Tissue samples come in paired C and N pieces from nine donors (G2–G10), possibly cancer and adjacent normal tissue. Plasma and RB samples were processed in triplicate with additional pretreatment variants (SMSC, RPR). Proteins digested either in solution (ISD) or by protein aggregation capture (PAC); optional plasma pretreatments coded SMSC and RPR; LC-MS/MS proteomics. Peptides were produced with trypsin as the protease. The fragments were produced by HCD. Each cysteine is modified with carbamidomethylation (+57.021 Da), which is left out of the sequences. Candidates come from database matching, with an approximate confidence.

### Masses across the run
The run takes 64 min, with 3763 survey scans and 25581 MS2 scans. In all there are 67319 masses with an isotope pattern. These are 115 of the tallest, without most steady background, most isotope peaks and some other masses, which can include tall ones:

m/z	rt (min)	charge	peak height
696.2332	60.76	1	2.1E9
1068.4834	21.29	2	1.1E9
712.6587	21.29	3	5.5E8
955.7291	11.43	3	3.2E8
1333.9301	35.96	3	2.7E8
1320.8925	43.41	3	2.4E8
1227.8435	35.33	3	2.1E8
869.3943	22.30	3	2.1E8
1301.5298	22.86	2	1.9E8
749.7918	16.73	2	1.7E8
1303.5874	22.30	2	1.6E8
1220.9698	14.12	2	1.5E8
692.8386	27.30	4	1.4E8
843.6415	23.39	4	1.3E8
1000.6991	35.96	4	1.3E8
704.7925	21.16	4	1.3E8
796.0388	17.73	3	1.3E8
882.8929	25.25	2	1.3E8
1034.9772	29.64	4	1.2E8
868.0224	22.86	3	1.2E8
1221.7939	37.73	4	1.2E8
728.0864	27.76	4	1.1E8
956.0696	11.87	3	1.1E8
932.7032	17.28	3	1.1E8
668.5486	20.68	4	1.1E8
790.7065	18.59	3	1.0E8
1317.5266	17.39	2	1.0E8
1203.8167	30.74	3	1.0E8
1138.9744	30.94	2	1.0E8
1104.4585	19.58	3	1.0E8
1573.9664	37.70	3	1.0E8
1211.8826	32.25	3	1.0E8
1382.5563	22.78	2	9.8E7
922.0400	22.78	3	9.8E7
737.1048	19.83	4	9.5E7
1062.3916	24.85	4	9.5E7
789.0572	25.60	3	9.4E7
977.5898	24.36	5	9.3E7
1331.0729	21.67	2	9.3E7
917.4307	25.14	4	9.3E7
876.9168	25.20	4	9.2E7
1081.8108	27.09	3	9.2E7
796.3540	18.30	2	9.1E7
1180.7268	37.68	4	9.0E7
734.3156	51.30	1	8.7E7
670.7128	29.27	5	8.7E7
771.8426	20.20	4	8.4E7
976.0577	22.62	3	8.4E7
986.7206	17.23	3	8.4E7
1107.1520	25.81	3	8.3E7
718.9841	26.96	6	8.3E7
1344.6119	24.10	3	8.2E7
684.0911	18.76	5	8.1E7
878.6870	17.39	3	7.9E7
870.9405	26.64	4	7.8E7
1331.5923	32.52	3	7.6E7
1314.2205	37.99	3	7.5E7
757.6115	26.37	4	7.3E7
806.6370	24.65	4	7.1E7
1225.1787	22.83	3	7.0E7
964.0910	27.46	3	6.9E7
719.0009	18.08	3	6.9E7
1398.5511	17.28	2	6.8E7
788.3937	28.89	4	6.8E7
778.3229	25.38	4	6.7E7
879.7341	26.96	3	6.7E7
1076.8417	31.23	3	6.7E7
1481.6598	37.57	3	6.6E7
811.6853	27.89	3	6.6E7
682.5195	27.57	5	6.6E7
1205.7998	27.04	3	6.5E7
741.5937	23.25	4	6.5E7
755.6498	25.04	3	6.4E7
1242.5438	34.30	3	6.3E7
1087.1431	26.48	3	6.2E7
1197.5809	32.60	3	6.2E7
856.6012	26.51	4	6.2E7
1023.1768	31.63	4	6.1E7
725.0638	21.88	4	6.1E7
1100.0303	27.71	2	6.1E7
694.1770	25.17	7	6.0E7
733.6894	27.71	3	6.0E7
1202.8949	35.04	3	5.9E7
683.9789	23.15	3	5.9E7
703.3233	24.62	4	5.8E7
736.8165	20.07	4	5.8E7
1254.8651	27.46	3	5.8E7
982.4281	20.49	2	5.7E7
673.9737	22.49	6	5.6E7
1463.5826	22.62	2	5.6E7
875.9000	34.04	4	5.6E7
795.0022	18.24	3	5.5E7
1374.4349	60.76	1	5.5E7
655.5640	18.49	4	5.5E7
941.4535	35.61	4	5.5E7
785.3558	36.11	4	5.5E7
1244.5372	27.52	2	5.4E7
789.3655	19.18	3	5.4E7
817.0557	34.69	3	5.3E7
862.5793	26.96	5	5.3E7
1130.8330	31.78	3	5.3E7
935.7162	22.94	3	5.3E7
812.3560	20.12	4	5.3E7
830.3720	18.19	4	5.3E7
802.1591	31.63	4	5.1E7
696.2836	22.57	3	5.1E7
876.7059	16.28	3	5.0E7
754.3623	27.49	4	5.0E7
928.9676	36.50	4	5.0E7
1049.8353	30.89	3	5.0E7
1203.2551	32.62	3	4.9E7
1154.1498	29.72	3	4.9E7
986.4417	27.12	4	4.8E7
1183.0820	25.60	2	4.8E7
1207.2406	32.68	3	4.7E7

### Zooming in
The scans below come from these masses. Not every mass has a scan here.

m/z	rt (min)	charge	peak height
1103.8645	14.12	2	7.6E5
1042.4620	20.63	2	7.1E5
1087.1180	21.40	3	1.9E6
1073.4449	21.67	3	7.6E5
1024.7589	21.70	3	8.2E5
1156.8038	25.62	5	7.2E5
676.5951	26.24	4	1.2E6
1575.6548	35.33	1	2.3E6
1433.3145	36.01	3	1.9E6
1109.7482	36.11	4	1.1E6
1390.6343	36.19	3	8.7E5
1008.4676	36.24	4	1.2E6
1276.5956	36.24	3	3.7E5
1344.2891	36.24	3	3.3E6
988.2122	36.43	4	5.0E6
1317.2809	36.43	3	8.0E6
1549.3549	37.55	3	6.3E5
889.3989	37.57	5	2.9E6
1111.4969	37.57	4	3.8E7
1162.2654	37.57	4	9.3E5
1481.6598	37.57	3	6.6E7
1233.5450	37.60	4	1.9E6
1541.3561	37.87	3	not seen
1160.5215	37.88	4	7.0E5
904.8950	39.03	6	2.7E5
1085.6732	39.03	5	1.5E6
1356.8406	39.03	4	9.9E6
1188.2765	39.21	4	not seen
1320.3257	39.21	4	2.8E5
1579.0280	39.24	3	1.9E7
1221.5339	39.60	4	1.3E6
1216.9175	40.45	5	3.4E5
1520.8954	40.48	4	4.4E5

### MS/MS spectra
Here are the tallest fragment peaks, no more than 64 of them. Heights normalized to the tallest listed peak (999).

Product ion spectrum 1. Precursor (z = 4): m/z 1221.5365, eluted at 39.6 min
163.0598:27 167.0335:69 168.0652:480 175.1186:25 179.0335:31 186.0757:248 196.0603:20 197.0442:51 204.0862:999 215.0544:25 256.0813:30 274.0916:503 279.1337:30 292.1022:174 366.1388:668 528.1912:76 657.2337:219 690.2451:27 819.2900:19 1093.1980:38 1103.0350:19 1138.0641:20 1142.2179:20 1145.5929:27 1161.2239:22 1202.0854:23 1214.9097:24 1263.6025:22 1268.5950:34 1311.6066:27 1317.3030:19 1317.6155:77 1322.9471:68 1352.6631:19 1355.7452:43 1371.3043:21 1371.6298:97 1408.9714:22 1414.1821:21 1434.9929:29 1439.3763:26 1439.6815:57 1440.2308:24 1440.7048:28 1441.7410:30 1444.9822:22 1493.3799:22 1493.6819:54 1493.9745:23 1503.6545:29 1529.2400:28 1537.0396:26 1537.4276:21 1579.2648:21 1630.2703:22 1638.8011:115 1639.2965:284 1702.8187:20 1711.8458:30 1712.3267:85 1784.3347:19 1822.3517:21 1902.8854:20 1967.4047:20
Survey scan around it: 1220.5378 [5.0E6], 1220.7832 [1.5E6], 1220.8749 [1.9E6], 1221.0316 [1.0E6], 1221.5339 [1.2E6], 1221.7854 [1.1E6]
Best match: no confident match

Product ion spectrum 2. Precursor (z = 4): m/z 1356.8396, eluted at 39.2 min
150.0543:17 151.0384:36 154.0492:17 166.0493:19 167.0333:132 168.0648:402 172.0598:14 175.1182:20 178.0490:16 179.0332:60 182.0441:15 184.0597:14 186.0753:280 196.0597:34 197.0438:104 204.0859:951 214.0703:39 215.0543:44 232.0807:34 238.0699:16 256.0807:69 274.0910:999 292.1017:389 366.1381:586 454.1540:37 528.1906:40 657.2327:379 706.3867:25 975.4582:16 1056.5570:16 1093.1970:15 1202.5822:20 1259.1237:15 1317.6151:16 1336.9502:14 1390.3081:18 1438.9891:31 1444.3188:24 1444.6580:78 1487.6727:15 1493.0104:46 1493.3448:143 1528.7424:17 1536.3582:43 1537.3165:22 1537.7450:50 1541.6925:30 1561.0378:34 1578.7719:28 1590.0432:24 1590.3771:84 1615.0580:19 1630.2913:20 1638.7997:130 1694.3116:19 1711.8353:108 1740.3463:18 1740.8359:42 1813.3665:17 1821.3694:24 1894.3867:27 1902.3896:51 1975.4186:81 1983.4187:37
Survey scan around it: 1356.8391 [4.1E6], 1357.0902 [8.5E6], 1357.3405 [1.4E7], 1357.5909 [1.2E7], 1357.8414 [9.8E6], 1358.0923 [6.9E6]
Best match: unassigned

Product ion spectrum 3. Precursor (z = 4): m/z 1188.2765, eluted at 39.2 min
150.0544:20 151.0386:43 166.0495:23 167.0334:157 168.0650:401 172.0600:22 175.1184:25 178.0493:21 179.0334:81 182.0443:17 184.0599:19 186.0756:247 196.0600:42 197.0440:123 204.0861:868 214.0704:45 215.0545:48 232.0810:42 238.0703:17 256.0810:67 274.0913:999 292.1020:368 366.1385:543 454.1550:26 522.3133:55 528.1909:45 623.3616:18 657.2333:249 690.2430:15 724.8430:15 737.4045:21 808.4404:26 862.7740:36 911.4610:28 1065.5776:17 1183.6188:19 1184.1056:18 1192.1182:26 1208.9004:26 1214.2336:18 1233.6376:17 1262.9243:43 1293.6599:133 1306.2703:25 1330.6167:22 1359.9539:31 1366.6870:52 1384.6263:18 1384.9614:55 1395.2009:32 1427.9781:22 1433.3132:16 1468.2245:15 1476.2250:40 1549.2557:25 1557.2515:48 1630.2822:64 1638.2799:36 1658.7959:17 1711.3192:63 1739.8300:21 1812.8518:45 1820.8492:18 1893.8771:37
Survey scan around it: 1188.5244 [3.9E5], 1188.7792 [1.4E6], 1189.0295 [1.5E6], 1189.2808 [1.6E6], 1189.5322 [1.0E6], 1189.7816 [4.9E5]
Best match: LGLSFNSISAVDNGSLANTPHLR carrying about 2367 Da of N-glycan of unsettled composition [strong]
Matched peaks:
274.0913	oxonium NeuAc-H2O
204.0861	oxonium HexNAc
366.1385	oxonium HexHexNAc
168.0650	oxonium HexNAc-2H2O
292.1020	oxonium NeuAc
657.2333	oxonium HexHexNAcNeuAc
186.0756	oxonium HexNAc-H2O
1293.6599	Y1++
522.3133	y4+
1557.2515	Y4++
528.1909	oxonium Hex2HexNAc
1476.2250	Y3++
1638.2799	Y5++
862.7740	Y1+++
1395.2009	Y2++
808.4404	y7+
1192.1182	Y0++
175.1184	y1+
737.4045	y6+
623.3616	y5+
1065.5776	y10+

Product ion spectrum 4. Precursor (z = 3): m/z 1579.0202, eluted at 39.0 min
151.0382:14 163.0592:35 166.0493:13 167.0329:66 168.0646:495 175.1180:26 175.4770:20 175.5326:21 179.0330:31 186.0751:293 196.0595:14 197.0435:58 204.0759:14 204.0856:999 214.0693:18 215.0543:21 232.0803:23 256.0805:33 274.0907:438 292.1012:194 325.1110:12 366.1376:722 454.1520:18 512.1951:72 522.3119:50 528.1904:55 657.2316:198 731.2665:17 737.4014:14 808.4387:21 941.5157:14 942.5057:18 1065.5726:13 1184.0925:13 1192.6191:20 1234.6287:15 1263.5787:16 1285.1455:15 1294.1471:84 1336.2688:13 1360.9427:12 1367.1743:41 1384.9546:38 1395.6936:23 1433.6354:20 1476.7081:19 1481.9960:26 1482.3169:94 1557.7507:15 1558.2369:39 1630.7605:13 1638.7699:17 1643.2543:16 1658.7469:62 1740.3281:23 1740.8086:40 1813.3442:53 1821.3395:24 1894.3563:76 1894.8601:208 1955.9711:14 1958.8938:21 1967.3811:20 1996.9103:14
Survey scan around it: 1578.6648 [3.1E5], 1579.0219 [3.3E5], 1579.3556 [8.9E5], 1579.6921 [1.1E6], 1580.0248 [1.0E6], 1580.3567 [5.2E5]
Best match: unidentified

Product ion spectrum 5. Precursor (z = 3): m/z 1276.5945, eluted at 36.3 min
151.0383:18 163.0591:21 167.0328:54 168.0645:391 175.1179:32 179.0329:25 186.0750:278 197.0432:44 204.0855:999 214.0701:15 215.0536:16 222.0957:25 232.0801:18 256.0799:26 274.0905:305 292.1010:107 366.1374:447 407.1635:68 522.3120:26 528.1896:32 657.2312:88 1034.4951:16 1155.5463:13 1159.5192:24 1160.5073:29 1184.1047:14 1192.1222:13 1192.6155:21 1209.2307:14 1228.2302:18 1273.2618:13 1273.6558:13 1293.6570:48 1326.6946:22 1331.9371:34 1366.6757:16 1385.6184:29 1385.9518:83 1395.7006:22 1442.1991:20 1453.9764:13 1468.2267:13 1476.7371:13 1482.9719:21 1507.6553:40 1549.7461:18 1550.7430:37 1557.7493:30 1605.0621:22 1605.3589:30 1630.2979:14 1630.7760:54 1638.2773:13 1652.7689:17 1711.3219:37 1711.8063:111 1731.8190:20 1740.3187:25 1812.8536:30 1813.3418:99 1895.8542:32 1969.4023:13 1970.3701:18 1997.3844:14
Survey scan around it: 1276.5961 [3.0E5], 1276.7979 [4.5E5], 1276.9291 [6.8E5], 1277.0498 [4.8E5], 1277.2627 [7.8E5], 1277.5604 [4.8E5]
Best match: not identified

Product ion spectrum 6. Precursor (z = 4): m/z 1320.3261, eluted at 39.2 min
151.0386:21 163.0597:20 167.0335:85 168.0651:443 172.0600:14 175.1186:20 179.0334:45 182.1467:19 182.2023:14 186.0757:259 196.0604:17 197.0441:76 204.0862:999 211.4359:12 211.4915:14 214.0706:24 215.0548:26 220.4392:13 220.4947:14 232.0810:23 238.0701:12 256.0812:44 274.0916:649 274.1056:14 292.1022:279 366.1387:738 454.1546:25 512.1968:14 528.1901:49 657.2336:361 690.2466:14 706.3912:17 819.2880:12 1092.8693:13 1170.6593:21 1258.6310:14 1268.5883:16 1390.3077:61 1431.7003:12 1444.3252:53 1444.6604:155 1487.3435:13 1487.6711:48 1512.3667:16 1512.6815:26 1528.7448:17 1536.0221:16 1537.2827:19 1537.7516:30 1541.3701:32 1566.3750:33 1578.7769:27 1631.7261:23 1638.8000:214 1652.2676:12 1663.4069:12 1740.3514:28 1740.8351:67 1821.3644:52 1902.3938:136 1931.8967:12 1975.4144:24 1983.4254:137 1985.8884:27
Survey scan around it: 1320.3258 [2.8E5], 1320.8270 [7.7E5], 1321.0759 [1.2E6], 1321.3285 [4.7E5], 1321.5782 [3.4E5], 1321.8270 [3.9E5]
Best match: no peptide assigned

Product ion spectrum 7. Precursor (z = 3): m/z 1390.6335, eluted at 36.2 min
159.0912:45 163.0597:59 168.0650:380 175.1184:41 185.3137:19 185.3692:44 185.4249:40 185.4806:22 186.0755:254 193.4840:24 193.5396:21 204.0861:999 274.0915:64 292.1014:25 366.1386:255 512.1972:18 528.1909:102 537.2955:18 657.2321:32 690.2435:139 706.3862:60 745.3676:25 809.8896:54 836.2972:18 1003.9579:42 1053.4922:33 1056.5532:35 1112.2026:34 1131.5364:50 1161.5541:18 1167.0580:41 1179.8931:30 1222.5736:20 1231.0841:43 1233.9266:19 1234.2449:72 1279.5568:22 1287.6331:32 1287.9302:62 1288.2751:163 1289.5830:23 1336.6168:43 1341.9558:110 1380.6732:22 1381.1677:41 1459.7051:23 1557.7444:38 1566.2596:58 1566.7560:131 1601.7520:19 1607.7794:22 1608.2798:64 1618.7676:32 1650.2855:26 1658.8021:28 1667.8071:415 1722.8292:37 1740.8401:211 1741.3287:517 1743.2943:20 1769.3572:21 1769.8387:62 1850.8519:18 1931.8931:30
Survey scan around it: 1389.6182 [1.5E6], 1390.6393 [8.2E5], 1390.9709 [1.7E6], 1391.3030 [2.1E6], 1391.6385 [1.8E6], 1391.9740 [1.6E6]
Best match: no reliable match

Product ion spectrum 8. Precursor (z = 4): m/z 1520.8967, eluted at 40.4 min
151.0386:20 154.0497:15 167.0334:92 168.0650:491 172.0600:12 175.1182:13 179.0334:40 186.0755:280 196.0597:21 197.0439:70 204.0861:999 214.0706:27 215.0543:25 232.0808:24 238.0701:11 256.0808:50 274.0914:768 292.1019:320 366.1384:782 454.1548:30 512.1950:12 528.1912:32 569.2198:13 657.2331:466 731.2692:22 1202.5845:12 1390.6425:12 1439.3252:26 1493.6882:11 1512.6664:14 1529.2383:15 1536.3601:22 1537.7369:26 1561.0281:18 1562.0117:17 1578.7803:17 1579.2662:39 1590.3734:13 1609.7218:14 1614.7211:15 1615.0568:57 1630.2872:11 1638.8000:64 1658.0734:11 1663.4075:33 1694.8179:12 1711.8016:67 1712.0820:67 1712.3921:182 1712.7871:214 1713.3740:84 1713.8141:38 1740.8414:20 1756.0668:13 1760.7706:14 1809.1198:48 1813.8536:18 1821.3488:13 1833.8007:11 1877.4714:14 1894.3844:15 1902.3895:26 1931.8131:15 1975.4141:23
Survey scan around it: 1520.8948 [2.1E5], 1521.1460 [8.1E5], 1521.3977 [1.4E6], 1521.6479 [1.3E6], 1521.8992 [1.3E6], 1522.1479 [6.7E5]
Best match: not identified

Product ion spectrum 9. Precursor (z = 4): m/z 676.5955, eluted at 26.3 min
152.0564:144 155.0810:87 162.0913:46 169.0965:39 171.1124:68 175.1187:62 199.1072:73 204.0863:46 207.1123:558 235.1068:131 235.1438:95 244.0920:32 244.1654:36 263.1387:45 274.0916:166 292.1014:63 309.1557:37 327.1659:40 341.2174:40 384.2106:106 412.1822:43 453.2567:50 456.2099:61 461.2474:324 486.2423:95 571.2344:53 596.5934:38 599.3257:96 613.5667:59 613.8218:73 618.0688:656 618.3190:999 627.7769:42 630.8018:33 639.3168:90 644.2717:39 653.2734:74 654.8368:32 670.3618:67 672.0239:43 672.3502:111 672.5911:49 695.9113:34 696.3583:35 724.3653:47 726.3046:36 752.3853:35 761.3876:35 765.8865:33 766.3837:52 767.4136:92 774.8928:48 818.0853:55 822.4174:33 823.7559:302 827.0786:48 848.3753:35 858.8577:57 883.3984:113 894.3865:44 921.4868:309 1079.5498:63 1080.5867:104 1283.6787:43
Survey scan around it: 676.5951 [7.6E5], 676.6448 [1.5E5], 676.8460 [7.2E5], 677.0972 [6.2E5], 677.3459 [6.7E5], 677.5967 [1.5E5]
Best match: SFPTQEPRPQTQNLGTPGPALSHSR [strong]
Matched peaks:
618.3190	y23++++ iso1
618.0688	y23++++
207.1123	a2+
461.2474	y9++
921.4868	y9+
823.7559	y23+++
235.1068	b2+
384.2106	y7++
599.3257	y5+
486.2423	y4+
767.4136	y7+
670.3618	y6+
1079.5498	y11+
175.1187	y1+
456.2099	int PTQE
672.0239	y19+++
327.1659	int PTQ
309.1557	int PTQ-H2O
654.8368	y24++++

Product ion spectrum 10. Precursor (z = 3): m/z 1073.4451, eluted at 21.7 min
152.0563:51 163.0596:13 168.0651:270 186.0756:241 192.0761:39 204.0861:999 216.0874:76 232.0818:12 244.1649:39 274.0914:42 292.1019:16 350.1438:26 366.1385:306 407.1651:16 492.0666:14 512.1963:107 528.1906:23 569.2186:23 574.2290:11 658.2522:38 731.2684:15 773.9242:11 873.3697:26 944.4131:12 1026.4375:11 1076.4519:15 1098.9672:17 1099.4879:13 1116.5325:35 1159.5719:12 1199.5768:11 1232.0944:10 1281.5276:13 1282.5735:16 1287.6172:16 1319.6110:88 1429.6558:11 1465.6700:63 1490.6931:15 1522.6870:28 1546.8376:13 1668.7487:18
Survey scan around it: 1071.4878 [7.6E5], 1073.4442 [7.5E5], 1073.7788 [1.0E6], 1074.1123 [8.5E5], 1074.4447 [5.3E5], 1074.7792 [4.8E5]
Best match: N(HexNAc5Hex4Fuc1NeuAc1)ECGILADPK selected as M+1 [strong]
Matched peaks:
204.0861	oxonium HexNAc
366.1385	oxonium HexHexNAc
168.0651	oxonium HexNAc-2H2O
186.0756	oxonium HexNAc-H2O
512.1963	oxonium HexHexNAcFuc
1319.6110	Y1+
1465.6700	Y1+Fuc+
274.0914	oxonium NeuAc-H2O
244.1649	y2+
1116.5325	Y0+
1522.6870	Y2+
873.3697	b8+
528.1906	oxonium Hex2HexNAc
1668.7487	Y2+Fuc+
292.1019	oxonium NeuAc
574.2290	b5+

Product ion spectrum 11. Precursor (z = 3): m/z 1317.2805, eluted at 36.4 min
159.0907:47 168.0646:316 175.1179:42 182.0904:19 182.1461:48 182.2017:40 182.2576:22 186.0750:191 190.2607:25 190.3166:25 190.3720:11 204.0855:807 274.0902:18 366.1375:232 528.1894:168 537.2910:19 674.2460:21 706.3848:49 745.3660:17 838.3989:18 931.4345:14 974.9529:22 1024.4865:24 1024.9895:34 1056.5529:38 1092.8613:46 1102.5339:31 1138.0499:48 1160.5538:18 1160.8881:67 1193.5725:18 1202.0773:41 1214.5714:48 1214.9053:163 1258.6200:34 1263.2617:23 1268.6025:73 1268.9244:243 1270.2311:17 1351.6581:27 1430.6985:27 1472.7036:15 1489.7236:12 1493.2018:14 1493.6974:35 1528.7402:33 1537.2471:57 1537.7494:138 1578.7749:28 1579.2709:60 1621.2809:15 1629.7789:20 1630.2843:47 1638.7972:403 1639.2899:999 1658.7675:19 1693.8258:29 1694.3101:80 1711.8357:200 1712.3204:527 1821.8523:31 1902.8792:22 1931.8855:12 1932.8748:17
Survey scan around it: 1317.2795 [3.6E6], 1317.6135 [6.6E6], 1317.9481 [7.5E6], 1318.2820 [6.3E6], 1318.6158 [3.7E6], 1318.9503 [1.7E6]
Best match: VN(HexNAc2Hex2Fuc1)GTWLQAGVVSWGEGCAQPNRPGIYTR [strong]
Matched peaks:
1639.2899	Y1++ iso1
204.0855	oxonium HexNAc
1638.7972	Y1++
168.0646	oxonium HexNAc-2H2O
366.1375	oxonium HexHexNAc
186.0750	oxonium HexNAc-H2O
528.1894	oxonium Hex2HexNAc
1214.9053	Y3+++ iso1
1537.7494	Y0++ iso1
1160.8881	Y2+++ iso1
1537.2471	Y0++
706.3848	y6+
1138.0499	y21++
1214.5714	Y3+++
159.0907	imm(W)
1092.8613	Y1+++
175.1179	y1+
1202.0773	y22++
1056.5529	y9-NH3+
1024.9895	y18++ iso1
1258.6200	y23++
1102.5339	y20++
1430.6985	y26++
1351.6581	y24++
1024.4865	y18++
974.9529	y17++
537.2910	y9++
1658.7675	y15-NH3+
1160.5538	Y2+++
838.3989	y15++
1193.5725	y22-NH3++
745.3660	y13++
1932.8748	y17-NH3+ iso1
1472.7036	y13-NH3+
931.4345	y16++
1931.8855	y17-NH3+
1489.7236	y13+

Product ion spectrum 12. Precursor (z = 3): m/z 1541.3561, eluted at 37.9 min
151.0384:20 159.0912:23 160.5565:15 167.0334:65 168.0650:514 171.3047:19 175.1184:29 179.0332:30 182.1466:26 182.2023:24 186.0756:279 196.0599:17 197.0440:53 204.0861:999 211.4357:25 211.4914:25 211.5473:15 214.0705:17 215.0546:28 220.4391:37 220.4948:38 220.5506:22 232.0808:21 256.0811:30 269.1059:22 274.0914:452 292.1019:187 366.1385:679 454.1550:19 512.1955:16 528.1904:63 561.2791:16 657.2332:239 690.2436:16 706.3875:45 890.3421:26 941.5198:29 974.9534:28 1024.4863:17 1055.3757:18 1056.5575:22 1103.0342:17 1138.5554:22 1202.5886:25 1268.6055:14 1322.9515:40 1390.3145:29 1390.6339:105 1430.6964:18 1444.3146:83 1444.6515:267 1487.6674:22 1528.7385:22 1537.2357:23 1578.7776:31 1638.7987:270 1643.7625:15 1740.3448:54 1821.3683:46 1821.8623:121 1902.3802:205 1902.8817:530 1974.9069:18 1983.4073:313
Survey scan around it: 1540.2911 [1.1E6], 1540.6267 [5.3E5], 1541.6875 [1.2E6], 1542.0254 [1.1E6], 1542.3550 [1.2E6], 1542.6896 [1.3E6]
Best match: no reliable match

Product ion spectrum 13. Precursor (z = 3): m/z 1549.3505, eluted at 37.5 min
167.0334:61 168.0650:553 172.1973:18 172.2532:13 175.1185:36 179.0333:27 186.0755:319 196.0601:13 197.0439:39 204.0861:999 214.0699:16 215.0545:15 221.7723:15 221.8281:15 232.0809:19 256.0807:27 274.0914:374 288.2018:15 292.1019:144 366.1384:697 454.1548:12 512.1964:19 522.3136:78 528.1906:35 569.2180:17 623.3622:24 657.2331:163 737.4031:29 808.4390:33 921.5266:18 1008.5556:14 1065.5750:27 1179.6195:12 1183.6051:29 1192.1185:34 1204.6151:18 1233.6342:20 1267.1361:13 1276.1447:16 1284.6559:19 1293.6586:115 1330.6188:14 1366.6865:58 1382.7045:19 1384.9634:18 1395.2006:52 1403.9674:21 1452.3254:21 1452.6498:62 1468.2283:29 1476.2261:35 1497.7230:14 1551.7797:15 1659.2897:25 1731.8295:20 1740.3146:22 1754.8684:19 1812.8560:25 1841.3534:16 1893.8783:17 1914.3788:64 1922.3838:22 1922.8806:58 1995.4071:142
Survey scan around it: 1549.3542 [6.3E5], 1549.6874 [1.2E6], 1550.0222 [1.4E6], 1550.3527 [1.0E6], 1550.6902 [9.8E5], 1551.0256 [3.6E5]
Best match: LGLSFNSISAVDN(HexNAc5Hex5Fuc1NeuAc1)GSLANTPHLR [strong]
Matched peaks:
204.0861	oxonium HexNAc
366.1384	oxonium HexHexNAc
168.0650	oxonium HexNAc-2H2O
274.0914	oxonium NeuAc-H2O
186.0755	oxonium HexNAc-H2O
657.2331	oxonium HexHexNAcNeuAc
292.1019	oxonium NeuAc
1293.6586	Y1++
522.3136	y4+
1366.6865	Y1+Fuc++
1395.2006	Y2++
175.1185	y1+
1476.2261	Y3++
528.1906	oxonium Hex2HexNAc
1192.1185	Y0++
808.4390	y7+
1468.2283	Y2+Fuc++
737.4031	y6+
1065.5750	y10+
623.3622	y5+
512.1964	oxonium HexHexNAcFuc
1204.6151	b12+
921.5266	y8+
288.2018	y2+
1551.7797	y15+
1008.5556	y9+
1179.6195	y11+

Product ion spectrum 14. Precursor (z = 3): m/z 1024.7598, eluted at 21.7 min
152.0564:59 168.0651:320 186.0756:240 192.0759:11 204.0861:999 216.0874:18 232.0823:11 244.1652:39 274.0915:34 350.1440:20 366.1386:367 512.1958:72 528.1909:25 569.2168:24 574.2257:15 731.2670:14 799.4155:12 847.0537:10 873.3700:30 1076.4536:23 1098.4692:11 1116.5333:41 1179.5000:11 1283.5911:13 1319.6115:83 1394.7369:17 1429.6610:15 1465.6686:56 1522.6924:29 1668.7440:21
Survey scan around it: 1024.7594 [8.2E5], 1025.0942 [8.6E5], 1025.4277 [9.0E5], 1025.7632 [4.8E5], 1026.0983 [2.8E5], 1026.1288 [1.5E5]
Best match: NECGILADPK plus an N-glycan near 1956 Da; its composition is open [strong]
Matched peaks:
204.0861	oxonium HexNAc
366.1386	oxonium HexHexNAc
168.0651	oxonium HexNAc-2H2O
186.0756	oxonium HexNAc-H2O
1319.6115	Y1+
512.1958	oxonium HexHexNAcFuc
1465.6686	Y1+Fuc+
1116.5333	Y0+
244.1652	y2+
873.3700	b8+
1522.6924	Y2+
528.1909	oxonium Hex2HexNAc
1668.7440	Y2+Fuc+
574.2257	b5+

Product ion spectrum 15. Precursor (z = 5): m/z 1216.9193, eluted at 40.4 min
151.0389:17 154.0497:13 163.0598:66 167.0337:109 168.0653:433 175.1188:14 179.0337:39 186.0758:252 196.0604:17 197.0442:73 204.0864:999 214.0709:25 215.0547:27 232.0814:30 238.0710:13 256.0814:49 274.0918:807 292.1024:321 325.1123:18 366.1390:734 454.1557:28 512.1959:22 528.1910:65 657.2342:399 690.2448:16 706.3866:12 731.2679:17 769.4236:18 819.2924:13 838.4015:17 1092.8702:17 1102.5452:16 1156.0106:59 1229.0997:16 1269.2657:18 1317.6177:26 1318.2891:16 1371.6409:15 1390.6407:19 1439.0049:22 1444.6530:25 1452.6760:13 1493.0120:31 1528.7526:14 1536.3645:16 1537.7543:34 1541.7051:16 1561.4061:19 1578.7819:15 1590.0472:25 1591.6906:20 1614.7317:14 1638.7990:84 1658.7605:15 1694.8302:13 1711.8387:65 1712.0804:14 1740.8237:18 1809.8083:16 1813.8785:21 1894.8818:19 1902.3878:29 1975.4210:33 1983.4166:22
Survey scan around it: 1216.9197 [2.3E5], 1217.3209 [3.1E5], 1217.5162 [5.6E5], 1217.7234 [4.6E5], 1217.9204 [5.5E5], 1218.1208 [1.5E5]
Best match: no confident match

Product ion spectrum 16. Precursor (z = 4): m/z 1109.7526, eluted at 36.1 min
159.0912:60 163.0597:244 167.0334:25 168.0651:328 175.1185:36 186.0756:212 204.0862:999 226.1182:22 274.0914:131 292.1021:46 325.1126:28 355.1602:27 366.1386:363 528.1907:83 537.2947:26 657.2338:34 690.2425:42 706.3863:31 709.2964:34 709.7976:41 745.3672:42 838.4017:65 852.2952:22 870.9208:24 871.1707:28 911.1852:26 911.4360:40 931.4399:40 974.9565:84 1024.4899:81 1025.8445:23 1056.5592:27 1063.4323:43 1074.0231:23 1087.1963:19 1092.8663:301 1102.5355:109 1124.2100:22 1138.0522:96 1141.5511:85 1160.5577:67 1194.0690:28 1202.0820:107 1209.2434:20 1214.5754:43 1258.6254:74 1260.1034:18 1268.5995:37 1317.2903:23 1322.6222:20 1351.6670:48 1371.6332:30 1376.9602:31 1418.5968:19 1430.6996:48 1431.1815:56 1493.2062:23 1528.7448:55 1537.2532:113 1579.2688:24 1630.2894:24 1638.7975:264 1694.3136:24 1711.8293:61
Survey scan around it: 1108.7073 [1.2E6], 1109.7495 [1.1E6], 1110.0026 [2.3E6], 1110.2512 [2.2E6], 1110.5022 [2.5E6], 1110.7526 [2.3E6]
Best match: VNGTWLQAGVVSWGEGCAQPNRPGIYTR, glycosylated (about 1362 Da of glycan, composition uncertain) [strong]
Matched peaks:
204.0862	oxonium HexNAc
366.1386	oxonium HexHexNAc
168.0651	oxonium HexNAc-2H2O
1092.8663	Y1+++
1638.7975	Y1++
186.0756	oxonium HexNAc-H2O
1537.2532	Y0++
1102.5355	y20++
1202.0820	y22++
1138.0522	y21++
1141.5511	Y1+Fuc+++
974.9565	y17++
528.1907	oxonium Hex2HexNAc
1024.4899	y18++
1258.6254	y23++
1160.5577	Y2+++
838.4017	y15++
1711.8293	Y1+Fuc++
159.0912	imm(W)
1351.6670	y24++
1430.6996	y26++
1214.5754	Y3+++
745.3672	y13++
911.4360	Y3++++ iso1
931.4399	y16++
1268.5995	Y4+++
175.1185	y1+
706.3863	y6+
355.1602	b4-NH3+
1056.5592	y9-NH3+
537.2947	y9++
911.1852	Y3++++
1074.0231	y19++
226.1182	int QP
1209.2434	Y2+Fuc+++

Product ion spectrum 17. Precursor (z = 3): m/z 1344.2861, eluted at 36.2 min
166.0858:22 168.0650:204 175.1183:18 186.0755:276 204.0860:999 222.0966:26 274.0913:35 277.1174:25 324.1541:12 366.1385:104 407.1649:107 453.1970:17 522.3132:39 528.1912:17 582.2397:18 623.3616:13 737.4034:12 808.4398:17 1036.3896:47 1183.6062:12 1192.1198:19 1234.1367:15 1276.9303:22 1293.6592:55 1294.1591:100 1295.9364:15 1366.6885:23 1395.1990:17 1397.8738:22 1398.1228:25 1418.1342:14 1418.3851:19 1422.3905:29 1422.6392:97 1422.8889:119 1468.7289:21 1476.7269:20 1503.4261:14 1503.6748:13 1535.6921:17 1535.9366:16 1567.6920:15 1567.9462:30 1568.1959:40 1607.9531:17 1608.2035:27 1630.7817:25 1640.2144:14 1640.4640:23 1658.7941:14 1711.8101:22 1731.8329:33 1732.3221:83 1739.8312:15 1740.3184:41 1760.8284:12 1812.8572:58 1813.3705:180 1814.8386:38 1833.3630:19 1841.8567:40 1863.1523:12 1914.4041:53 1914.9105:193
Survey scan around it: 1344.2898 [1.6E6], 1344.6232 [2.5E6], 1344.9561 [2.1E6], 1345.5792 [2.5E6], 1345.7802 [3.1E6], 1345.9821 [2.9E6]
Best match: LGLSFNSISAVDN(HexNAc5Hex3Fuc1)GSLANTPHLR [strong]
Matched peaks:
204.0860	oxonium HexNAc
186.0755	oxonium HexNAc-H2O
168.0650	oxonium HexNAc-2H2O
366.1385	oxonium HexHexNAc
1294.1591	Y1++ iso1
1293.6592	Y1++
522.3132	y4+
1366.6885	Y1+Fuc++
1192.1198	Y0++
175.1183	y1+
1395.1990	Y2++
528.1912	oxonium Hex2HexNAc
808.4398	y7+
623.3616	y5+
737.4034	y6+

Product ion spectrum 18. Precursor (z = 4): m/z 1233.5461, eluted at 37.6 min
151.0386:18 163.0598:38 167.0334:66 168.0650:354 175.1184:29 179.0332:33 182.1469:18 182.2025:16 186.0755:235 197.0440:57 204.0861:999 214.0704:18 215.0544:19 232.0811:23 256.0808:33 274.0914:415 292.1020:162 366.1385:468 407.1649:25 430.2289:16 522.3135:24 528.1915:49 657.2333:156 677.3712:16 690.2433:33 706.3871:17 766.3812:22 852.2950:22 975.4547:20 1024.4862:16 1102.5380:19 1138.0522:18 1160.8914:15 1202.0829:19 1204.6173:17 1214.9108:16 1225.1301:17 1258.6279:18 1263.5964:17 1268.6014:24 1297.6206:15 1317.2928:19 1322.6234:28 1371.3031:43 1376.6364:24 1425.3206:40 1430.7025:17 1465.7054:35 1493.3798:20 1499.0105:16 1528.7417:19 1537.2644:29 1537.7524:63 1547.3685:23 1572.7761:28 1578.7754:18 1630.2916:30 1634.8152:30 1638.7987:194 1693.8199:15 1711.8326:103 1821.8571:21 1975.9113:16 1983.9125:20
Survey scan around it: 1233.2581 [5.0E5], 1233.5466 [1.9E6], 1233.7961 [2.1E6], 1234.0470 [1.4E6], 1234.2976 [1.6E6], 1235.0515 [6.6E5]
Best match: VN(HexNAc3Hex5Fuc1NeuAc1)GTWLQAGVVSWGEGCAQPNRPGIYTR selected as M+1 [strong]
Matched peaks:
204.0861	oxonium HexNAc
366.1385	oxonium HexHexNAc
274.0914	oxonium NeuAc-H2O
168.0650	oxonium HexNAc-2H2O
186.0755	oxonium HexNAc-H2O
1638.7987	Y1++
292.1020	oxonium NeuAc
657.2333	oxonium HexHexNAcNeuAc
1711.8326	Y1+Fuc++
528.1915	oxonium Hex2HexNAc
175.1184	y1+
1537.2644	Y0++
1322.6234	Y5+++
1268.6014	Y4+++
1983.9125	b19-NH3+
1202.0829	y22++
1102.5380	y20++
1138.0522	y21++
1258.6279	y23++
1430.7025	y26++
706.3871	y6+
1024.4862	y18++

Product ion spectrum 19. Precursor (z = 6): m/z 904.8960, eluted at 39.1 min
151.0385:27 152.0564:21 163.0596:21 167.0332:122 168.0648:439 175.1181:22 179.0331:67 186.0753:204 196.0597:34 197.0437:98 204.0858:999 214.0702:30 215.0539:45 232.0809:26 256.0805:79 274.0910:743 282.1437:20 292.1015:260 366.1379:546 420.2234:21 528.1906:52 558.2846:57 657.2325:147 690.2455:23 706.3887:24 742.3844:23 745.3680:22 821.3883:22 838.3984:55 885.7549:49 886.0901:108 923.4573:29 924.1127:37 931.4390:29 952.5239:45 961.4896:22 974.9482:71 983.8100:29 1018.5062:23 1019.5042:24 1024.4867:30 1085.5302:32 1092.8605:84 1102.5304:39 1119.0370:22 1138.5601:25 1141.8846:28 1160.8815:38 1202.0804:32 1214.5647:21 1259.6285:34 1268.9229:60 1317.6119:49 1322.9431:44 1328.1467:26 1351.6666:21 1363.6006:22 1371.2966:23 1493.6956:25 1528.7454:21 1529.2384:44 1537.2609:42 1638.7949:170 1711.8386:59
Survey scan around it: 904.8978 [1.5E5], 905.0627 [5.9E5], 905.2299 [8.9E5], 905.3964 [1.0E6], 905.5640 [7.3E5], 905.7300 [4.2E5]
Best match: VN(HexNAc4Hex5Fuc1NeuAc2)GTWLQAGVVSWGEGCAQPNRPGIYTR [strong]
Matched peaks:
204.0858	oxonium HexNAc
274.0910	oxonium NeuAc-H2O
366.1379	oxonium HexHexNAc
168.0648	oxonium HexNAc-2H2O
292.1015	oxonium NeuAc
186.0753	oxonium HexNAc-H2O
1638.7949	Y1++
657.2325	oxonium HexHexNAcNeuAc
1092.8605	Y1+++
974.9482	y17++
838.3984	y15++
528.1906	oxonium Hex2HexNAc
1537.2609	Y0++
1102.5304	y20++
1202.0804	y22++
1024.4867	y18++
931.4390	y16++
706.3887	y6+
745.3680	y13++
175.1181	y1+
1351.6666	y24++
1214.5647	Y3+++

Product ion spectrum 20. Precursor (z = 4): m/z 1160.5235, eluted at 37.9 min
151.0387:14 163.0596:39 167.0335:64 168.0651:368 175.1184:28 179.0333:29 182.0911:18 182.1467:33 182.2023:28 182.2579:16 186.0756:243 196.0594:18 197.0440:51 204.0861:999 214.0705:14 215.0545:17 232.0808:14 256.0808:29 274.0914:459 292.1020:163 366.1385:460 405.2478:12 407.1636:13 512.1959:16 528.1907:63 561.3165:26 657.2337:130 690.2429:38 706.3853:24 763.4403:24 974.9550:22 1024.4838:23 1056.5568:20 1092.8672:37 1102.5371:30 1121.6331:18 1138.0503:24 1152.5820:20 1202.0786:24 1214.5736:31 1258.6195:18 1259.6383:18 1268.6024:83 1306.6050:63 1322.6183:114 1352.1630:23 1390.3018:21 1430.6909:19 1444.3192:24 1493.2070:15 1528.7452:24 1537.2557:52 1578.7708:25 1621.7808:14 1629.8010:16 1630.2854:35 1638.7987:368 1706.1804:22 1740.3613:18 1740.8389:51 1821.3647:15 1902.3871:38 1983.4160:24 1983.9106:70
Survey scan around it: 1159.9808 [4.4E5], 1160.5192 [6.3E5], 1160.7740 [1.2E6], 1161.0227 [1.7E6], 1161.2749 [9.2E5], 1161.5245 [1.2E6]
Best match: VNGTWLQAGVVSWGEGCAQPNRPGIYTR, glycosylated (about 1566 Da of glycan, composition uncertain) [strong]
Matched peaks:
204.0861	oxonium HexNAc
366.1385	oxonium HexHexNAc
168.0651	oxonium HexNAc-2H2O
1638.7987	Y1++
186.0756	oxonium HexNAc-H2O
1322.6183	Y5+++
1983.9106	Y5++ iso1
528.1907	oxonium Hex2HexNAc
1537.2557	Y0++
1902.3871	Y4++
1092.8672	Y1+++
1214.5736	Y3+++
1102.5371	y20++
175.1184	y1+
1138.0503	y21++
706.3853	y6+
1202.0786	y22++
1983.4160	Y5++
1024.4838	y18++
974.9550	y17++
1056.5568	y9-NH3+
1430.6909	y26++
1258.6195	y23++
512.1959	oxonium HexHexNAcFuc
1821.3647	Y3++

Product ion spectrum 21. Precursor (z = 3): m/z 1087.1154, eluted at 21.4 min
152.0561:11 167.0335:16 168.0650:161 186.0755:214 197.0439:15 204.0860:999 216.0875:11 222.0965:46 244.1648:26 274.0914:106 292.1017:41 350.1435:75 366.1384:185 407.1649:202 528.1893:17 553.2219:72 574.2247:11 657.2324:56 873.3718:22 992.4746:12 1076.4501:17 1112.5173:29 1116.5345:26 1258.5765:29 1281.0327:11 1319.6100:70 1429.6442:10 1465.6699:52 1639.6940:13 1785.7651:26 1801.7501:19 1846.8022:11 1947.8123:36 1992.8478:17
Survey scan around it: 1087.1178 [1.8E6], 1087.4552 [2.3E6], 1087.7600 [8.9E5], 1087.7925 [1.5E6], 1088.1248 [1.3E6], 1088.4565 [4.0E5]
Best match: N(HexNAc6Hex3Fuc1NeuAc1)ECGILADPK selected as M+1 [strong]
Matched peaks:
204.0860	oxonium HexNAc
186.0755	oxonium HexNAc-H2O
366.1384	oxonium HexHexNAc
168.0650	oxonium HexNAc-2H2O
274.0914	oxonium NeuAc-H2O
1319.6100	Y1+
657.2324	oxonium HexHexNAcNeuAc
1465.6699	Y1+Fuc+
292.1017	oxonium NeuAc
1116.5345	Y0+
244.1648	y2+
873.3718	b8+
528.1893	oxonium Hex2HexNAc
574.2247	b5+
1846.8022	Y4+

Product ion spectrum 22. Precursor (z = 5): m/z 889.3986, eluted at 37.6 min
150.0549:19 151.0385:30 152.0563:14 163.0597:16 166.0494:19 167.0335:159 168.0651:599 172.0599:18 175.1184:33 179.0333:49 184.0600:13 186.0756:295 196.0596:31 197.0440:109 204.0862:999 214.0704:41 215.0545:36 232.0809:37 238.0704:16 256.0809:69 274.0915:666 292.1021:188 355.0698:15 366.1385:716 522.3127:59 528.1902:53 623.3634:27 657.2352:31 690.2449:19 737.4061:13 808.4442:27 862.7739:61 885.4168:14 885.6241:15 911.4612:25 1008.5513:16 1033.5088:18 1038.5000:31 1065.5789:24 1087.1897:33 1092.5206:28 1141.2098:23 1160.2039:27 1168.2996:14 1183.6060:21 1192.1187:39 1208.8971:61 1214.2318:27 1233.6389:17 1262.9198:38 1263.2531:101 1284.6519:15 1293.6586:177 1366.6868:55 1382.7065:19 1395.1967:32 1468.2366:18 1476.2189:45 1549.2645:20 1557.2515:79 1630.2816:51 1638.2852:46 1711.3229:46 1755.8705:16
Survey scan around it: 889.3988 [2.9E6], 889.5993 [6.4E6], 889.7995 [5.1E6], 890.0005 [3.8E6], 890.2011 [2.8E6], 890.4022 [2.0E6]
Best match: LGLSFNSISAVDN(HexNAc4Hex5Fuc1NeuAc1)GSLANTPHLR [strong]
Matched peaks:
204.0862	oxonium HexNAc
366.1385	oxonium HexHexNAc
274.0915	oxonium NeuAc-H2O
168.0651	oxonium HexNAc-2H2O
186.0756	oxonium HexNAc-H2O
292.1021	oxonium NeuAc
1293.6586	Y1++
1557.2515	Y4++
862.7739	Y1+++
522.3127	y4+
1366.6868	Y1+Fuc++
528.1902	oxonium Hex2HexNAc
1638.2852	Y5++
1476.2189	Y3++
1192.1187	Y0++
175.1184	y1+
1395.1967	Y2++
1038.5000	Y4+++
657.2352	oxonium HexHexNAcNeuAc
1092.5206	Y5+++
623.3634	y5+
808.4442	y7+
911.4612	Y1+Fuc+++
1065.5789	y10+
1468.2366	Y2+Fuc++
1008.5513	y9+
737.4061	y6+

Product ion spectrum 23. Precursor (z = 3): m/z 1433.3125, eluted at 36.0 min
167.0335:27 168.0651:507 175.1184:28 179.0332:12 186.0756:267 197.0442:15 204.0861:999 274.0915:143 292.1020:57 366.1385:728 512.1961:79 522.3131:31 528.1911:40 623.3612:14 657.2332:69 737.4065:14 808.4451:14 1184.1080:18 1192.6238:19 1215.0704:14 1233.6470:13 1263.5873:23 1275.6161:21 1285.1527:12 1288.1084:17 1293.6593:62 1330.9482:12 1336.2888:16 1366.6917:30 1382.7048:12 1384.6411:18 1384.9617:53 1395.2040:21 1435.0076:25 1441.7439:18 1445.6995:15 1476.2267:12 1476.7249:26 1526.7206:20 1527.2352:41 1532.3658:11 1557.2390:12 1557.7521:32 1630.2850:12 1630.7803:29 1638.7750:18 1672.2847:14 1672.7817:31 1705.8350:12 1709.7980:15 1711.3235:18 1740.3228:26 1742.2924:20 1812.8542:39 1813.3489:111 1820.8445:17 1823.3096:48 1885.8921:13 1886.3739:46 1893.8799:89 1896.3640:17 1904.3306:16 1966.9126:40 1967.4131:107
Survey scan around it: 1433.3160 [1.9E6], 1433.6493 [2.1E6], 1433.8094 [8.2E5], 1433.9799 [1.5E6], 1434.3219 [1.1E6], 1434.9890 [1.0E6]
Best match: LGLSFNSISAVDNGSLANTPHLR carrying about 1915 Da of N-glycan of unsettled composition [strong]
Matched peaks:
204.0861	oxonium HexNAc
366.1385	oxonium HexHexNAc
168.0651	oxonium HexNAc-2H2O
186.0756	oxonium HexNAc-H2O
512.1961	oxonium HexHexNAcFuc
1293.6593	Y1++
528.1911	oxonium Hex2HexNAc
1557.7521	Y4++ iso1
522.3131	y4+
1366.6917	Y1+Fuc++
175.1184	y1+
1476.7249	Y3++ iso1
1395.2040	Y2++
1445.6995	b15-NH3+
808.4451	y7+
623.3612	y5+
737.4065	y6+
1557.2390	Y4++
1476.2267	Y3++

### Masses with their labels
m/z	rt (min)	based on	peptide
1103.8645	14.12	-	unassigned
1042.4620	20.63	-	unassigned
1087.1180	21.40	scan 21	N(HexNAc6Hex3Fuc1NeuAc1)ECGILADPK selected as M+1
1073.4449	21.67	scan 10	N(HexNAc5Hex4Fuc1NeuAc1)ECGILADPK selected as M+1
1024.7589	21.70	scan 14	NECGILADPK, glycosylated (about 1956 Da of glycan, composition uncertain)
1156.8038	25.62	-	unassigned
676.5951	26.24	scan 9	SFPTQEPRPQTQNLGTPGPALSHSR
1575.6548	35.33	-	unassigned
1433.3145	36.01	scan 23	LGLSFNSISAVDNGSLANTPHLR plus an N-glycan near 1915 Da; its composition is open
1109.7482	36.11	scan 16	VNGTWLQAGVVSWGEGCAQPNRPGIYTR carrying about 1362 Da of N-glycan of unsettled composition
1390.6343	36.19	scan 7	unassigned
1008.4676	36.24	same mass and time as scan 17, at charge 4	LGLSFNSISAVDN(HexNAc5Hex3Fuc1)GSLANTPHLR
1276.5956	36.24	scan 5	unassigned
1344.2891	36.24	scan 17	LGLSFNSISAVDN(HexNAc5Hex3Fuc1)GSLANTPHLR
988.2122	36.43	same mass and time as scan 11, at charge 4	VN(HexNAc2Hex2Fuc1)GTWLQAGVVSWGEGCAQPNRPGIYTR
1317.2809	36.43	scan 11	VN(HexNAc2Hex2Fuc1)GTWLQAGVVSWGEGCAQPNRPGIYTR
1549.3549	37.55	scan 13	LGLSFNSISAVDN(HexNAc5Hex5Fuc1NeuAc1)GSLANTPHLR
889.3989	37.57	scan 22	LGLSFNSISAVDN(HexNAc4Hex5Fuc1NeuAc1)GSLANTPHLR
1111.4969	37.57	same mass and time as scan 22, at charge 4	LGLSFNSISAVDN(HexNAc4Hex5Fuc1NeuAc1)GSLANTPHLR
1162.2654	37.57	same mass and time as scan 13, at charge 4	LGLSFNSISAVDN(HexNAc5Hex5Fuc1NeuAc1)GSLANTPHLR
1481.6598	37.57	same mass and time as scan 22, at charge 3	LGLSFNSISAVDN(HexNAc4Hex5Fuc1NeuAc1)GSLANTPHLR
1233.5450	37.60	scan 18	VN(HexNAc3Hex5Fuc1NeuAc1)GTWLQAGVVSWGEGCAQPNRPGIYTR selected as M+1
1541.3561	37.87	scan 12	unassigned
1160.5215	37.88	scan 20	VNGTWLQAGVVSWGEGCAQPNRPGIYTR carrying about 1566 Da of N-glycan of unsettled composition
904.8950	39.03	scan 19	VN(HexNAc4Hex5Fuc1NeuAc2)GTWLQAGVVSWGEGCAQPNRPGIYTR
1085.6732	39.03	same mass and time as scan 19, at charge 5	VN(HexNAc4Hex5Fuc1NeuAc2)GTWLQAGVVSWGEGCAQPNRPGIYTR
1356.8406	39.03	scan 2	unassigned
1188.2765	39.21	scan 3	LGLSFNSISAVDNGSLANTPHLR carrying about 2367 Da of N-glycan of unsettled composition
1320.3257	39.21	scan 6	unassigned
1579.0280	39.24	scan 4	unassigned
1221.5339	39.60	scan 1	unassigned
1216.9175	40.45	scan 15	unassigned
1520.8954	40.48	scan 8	unassigned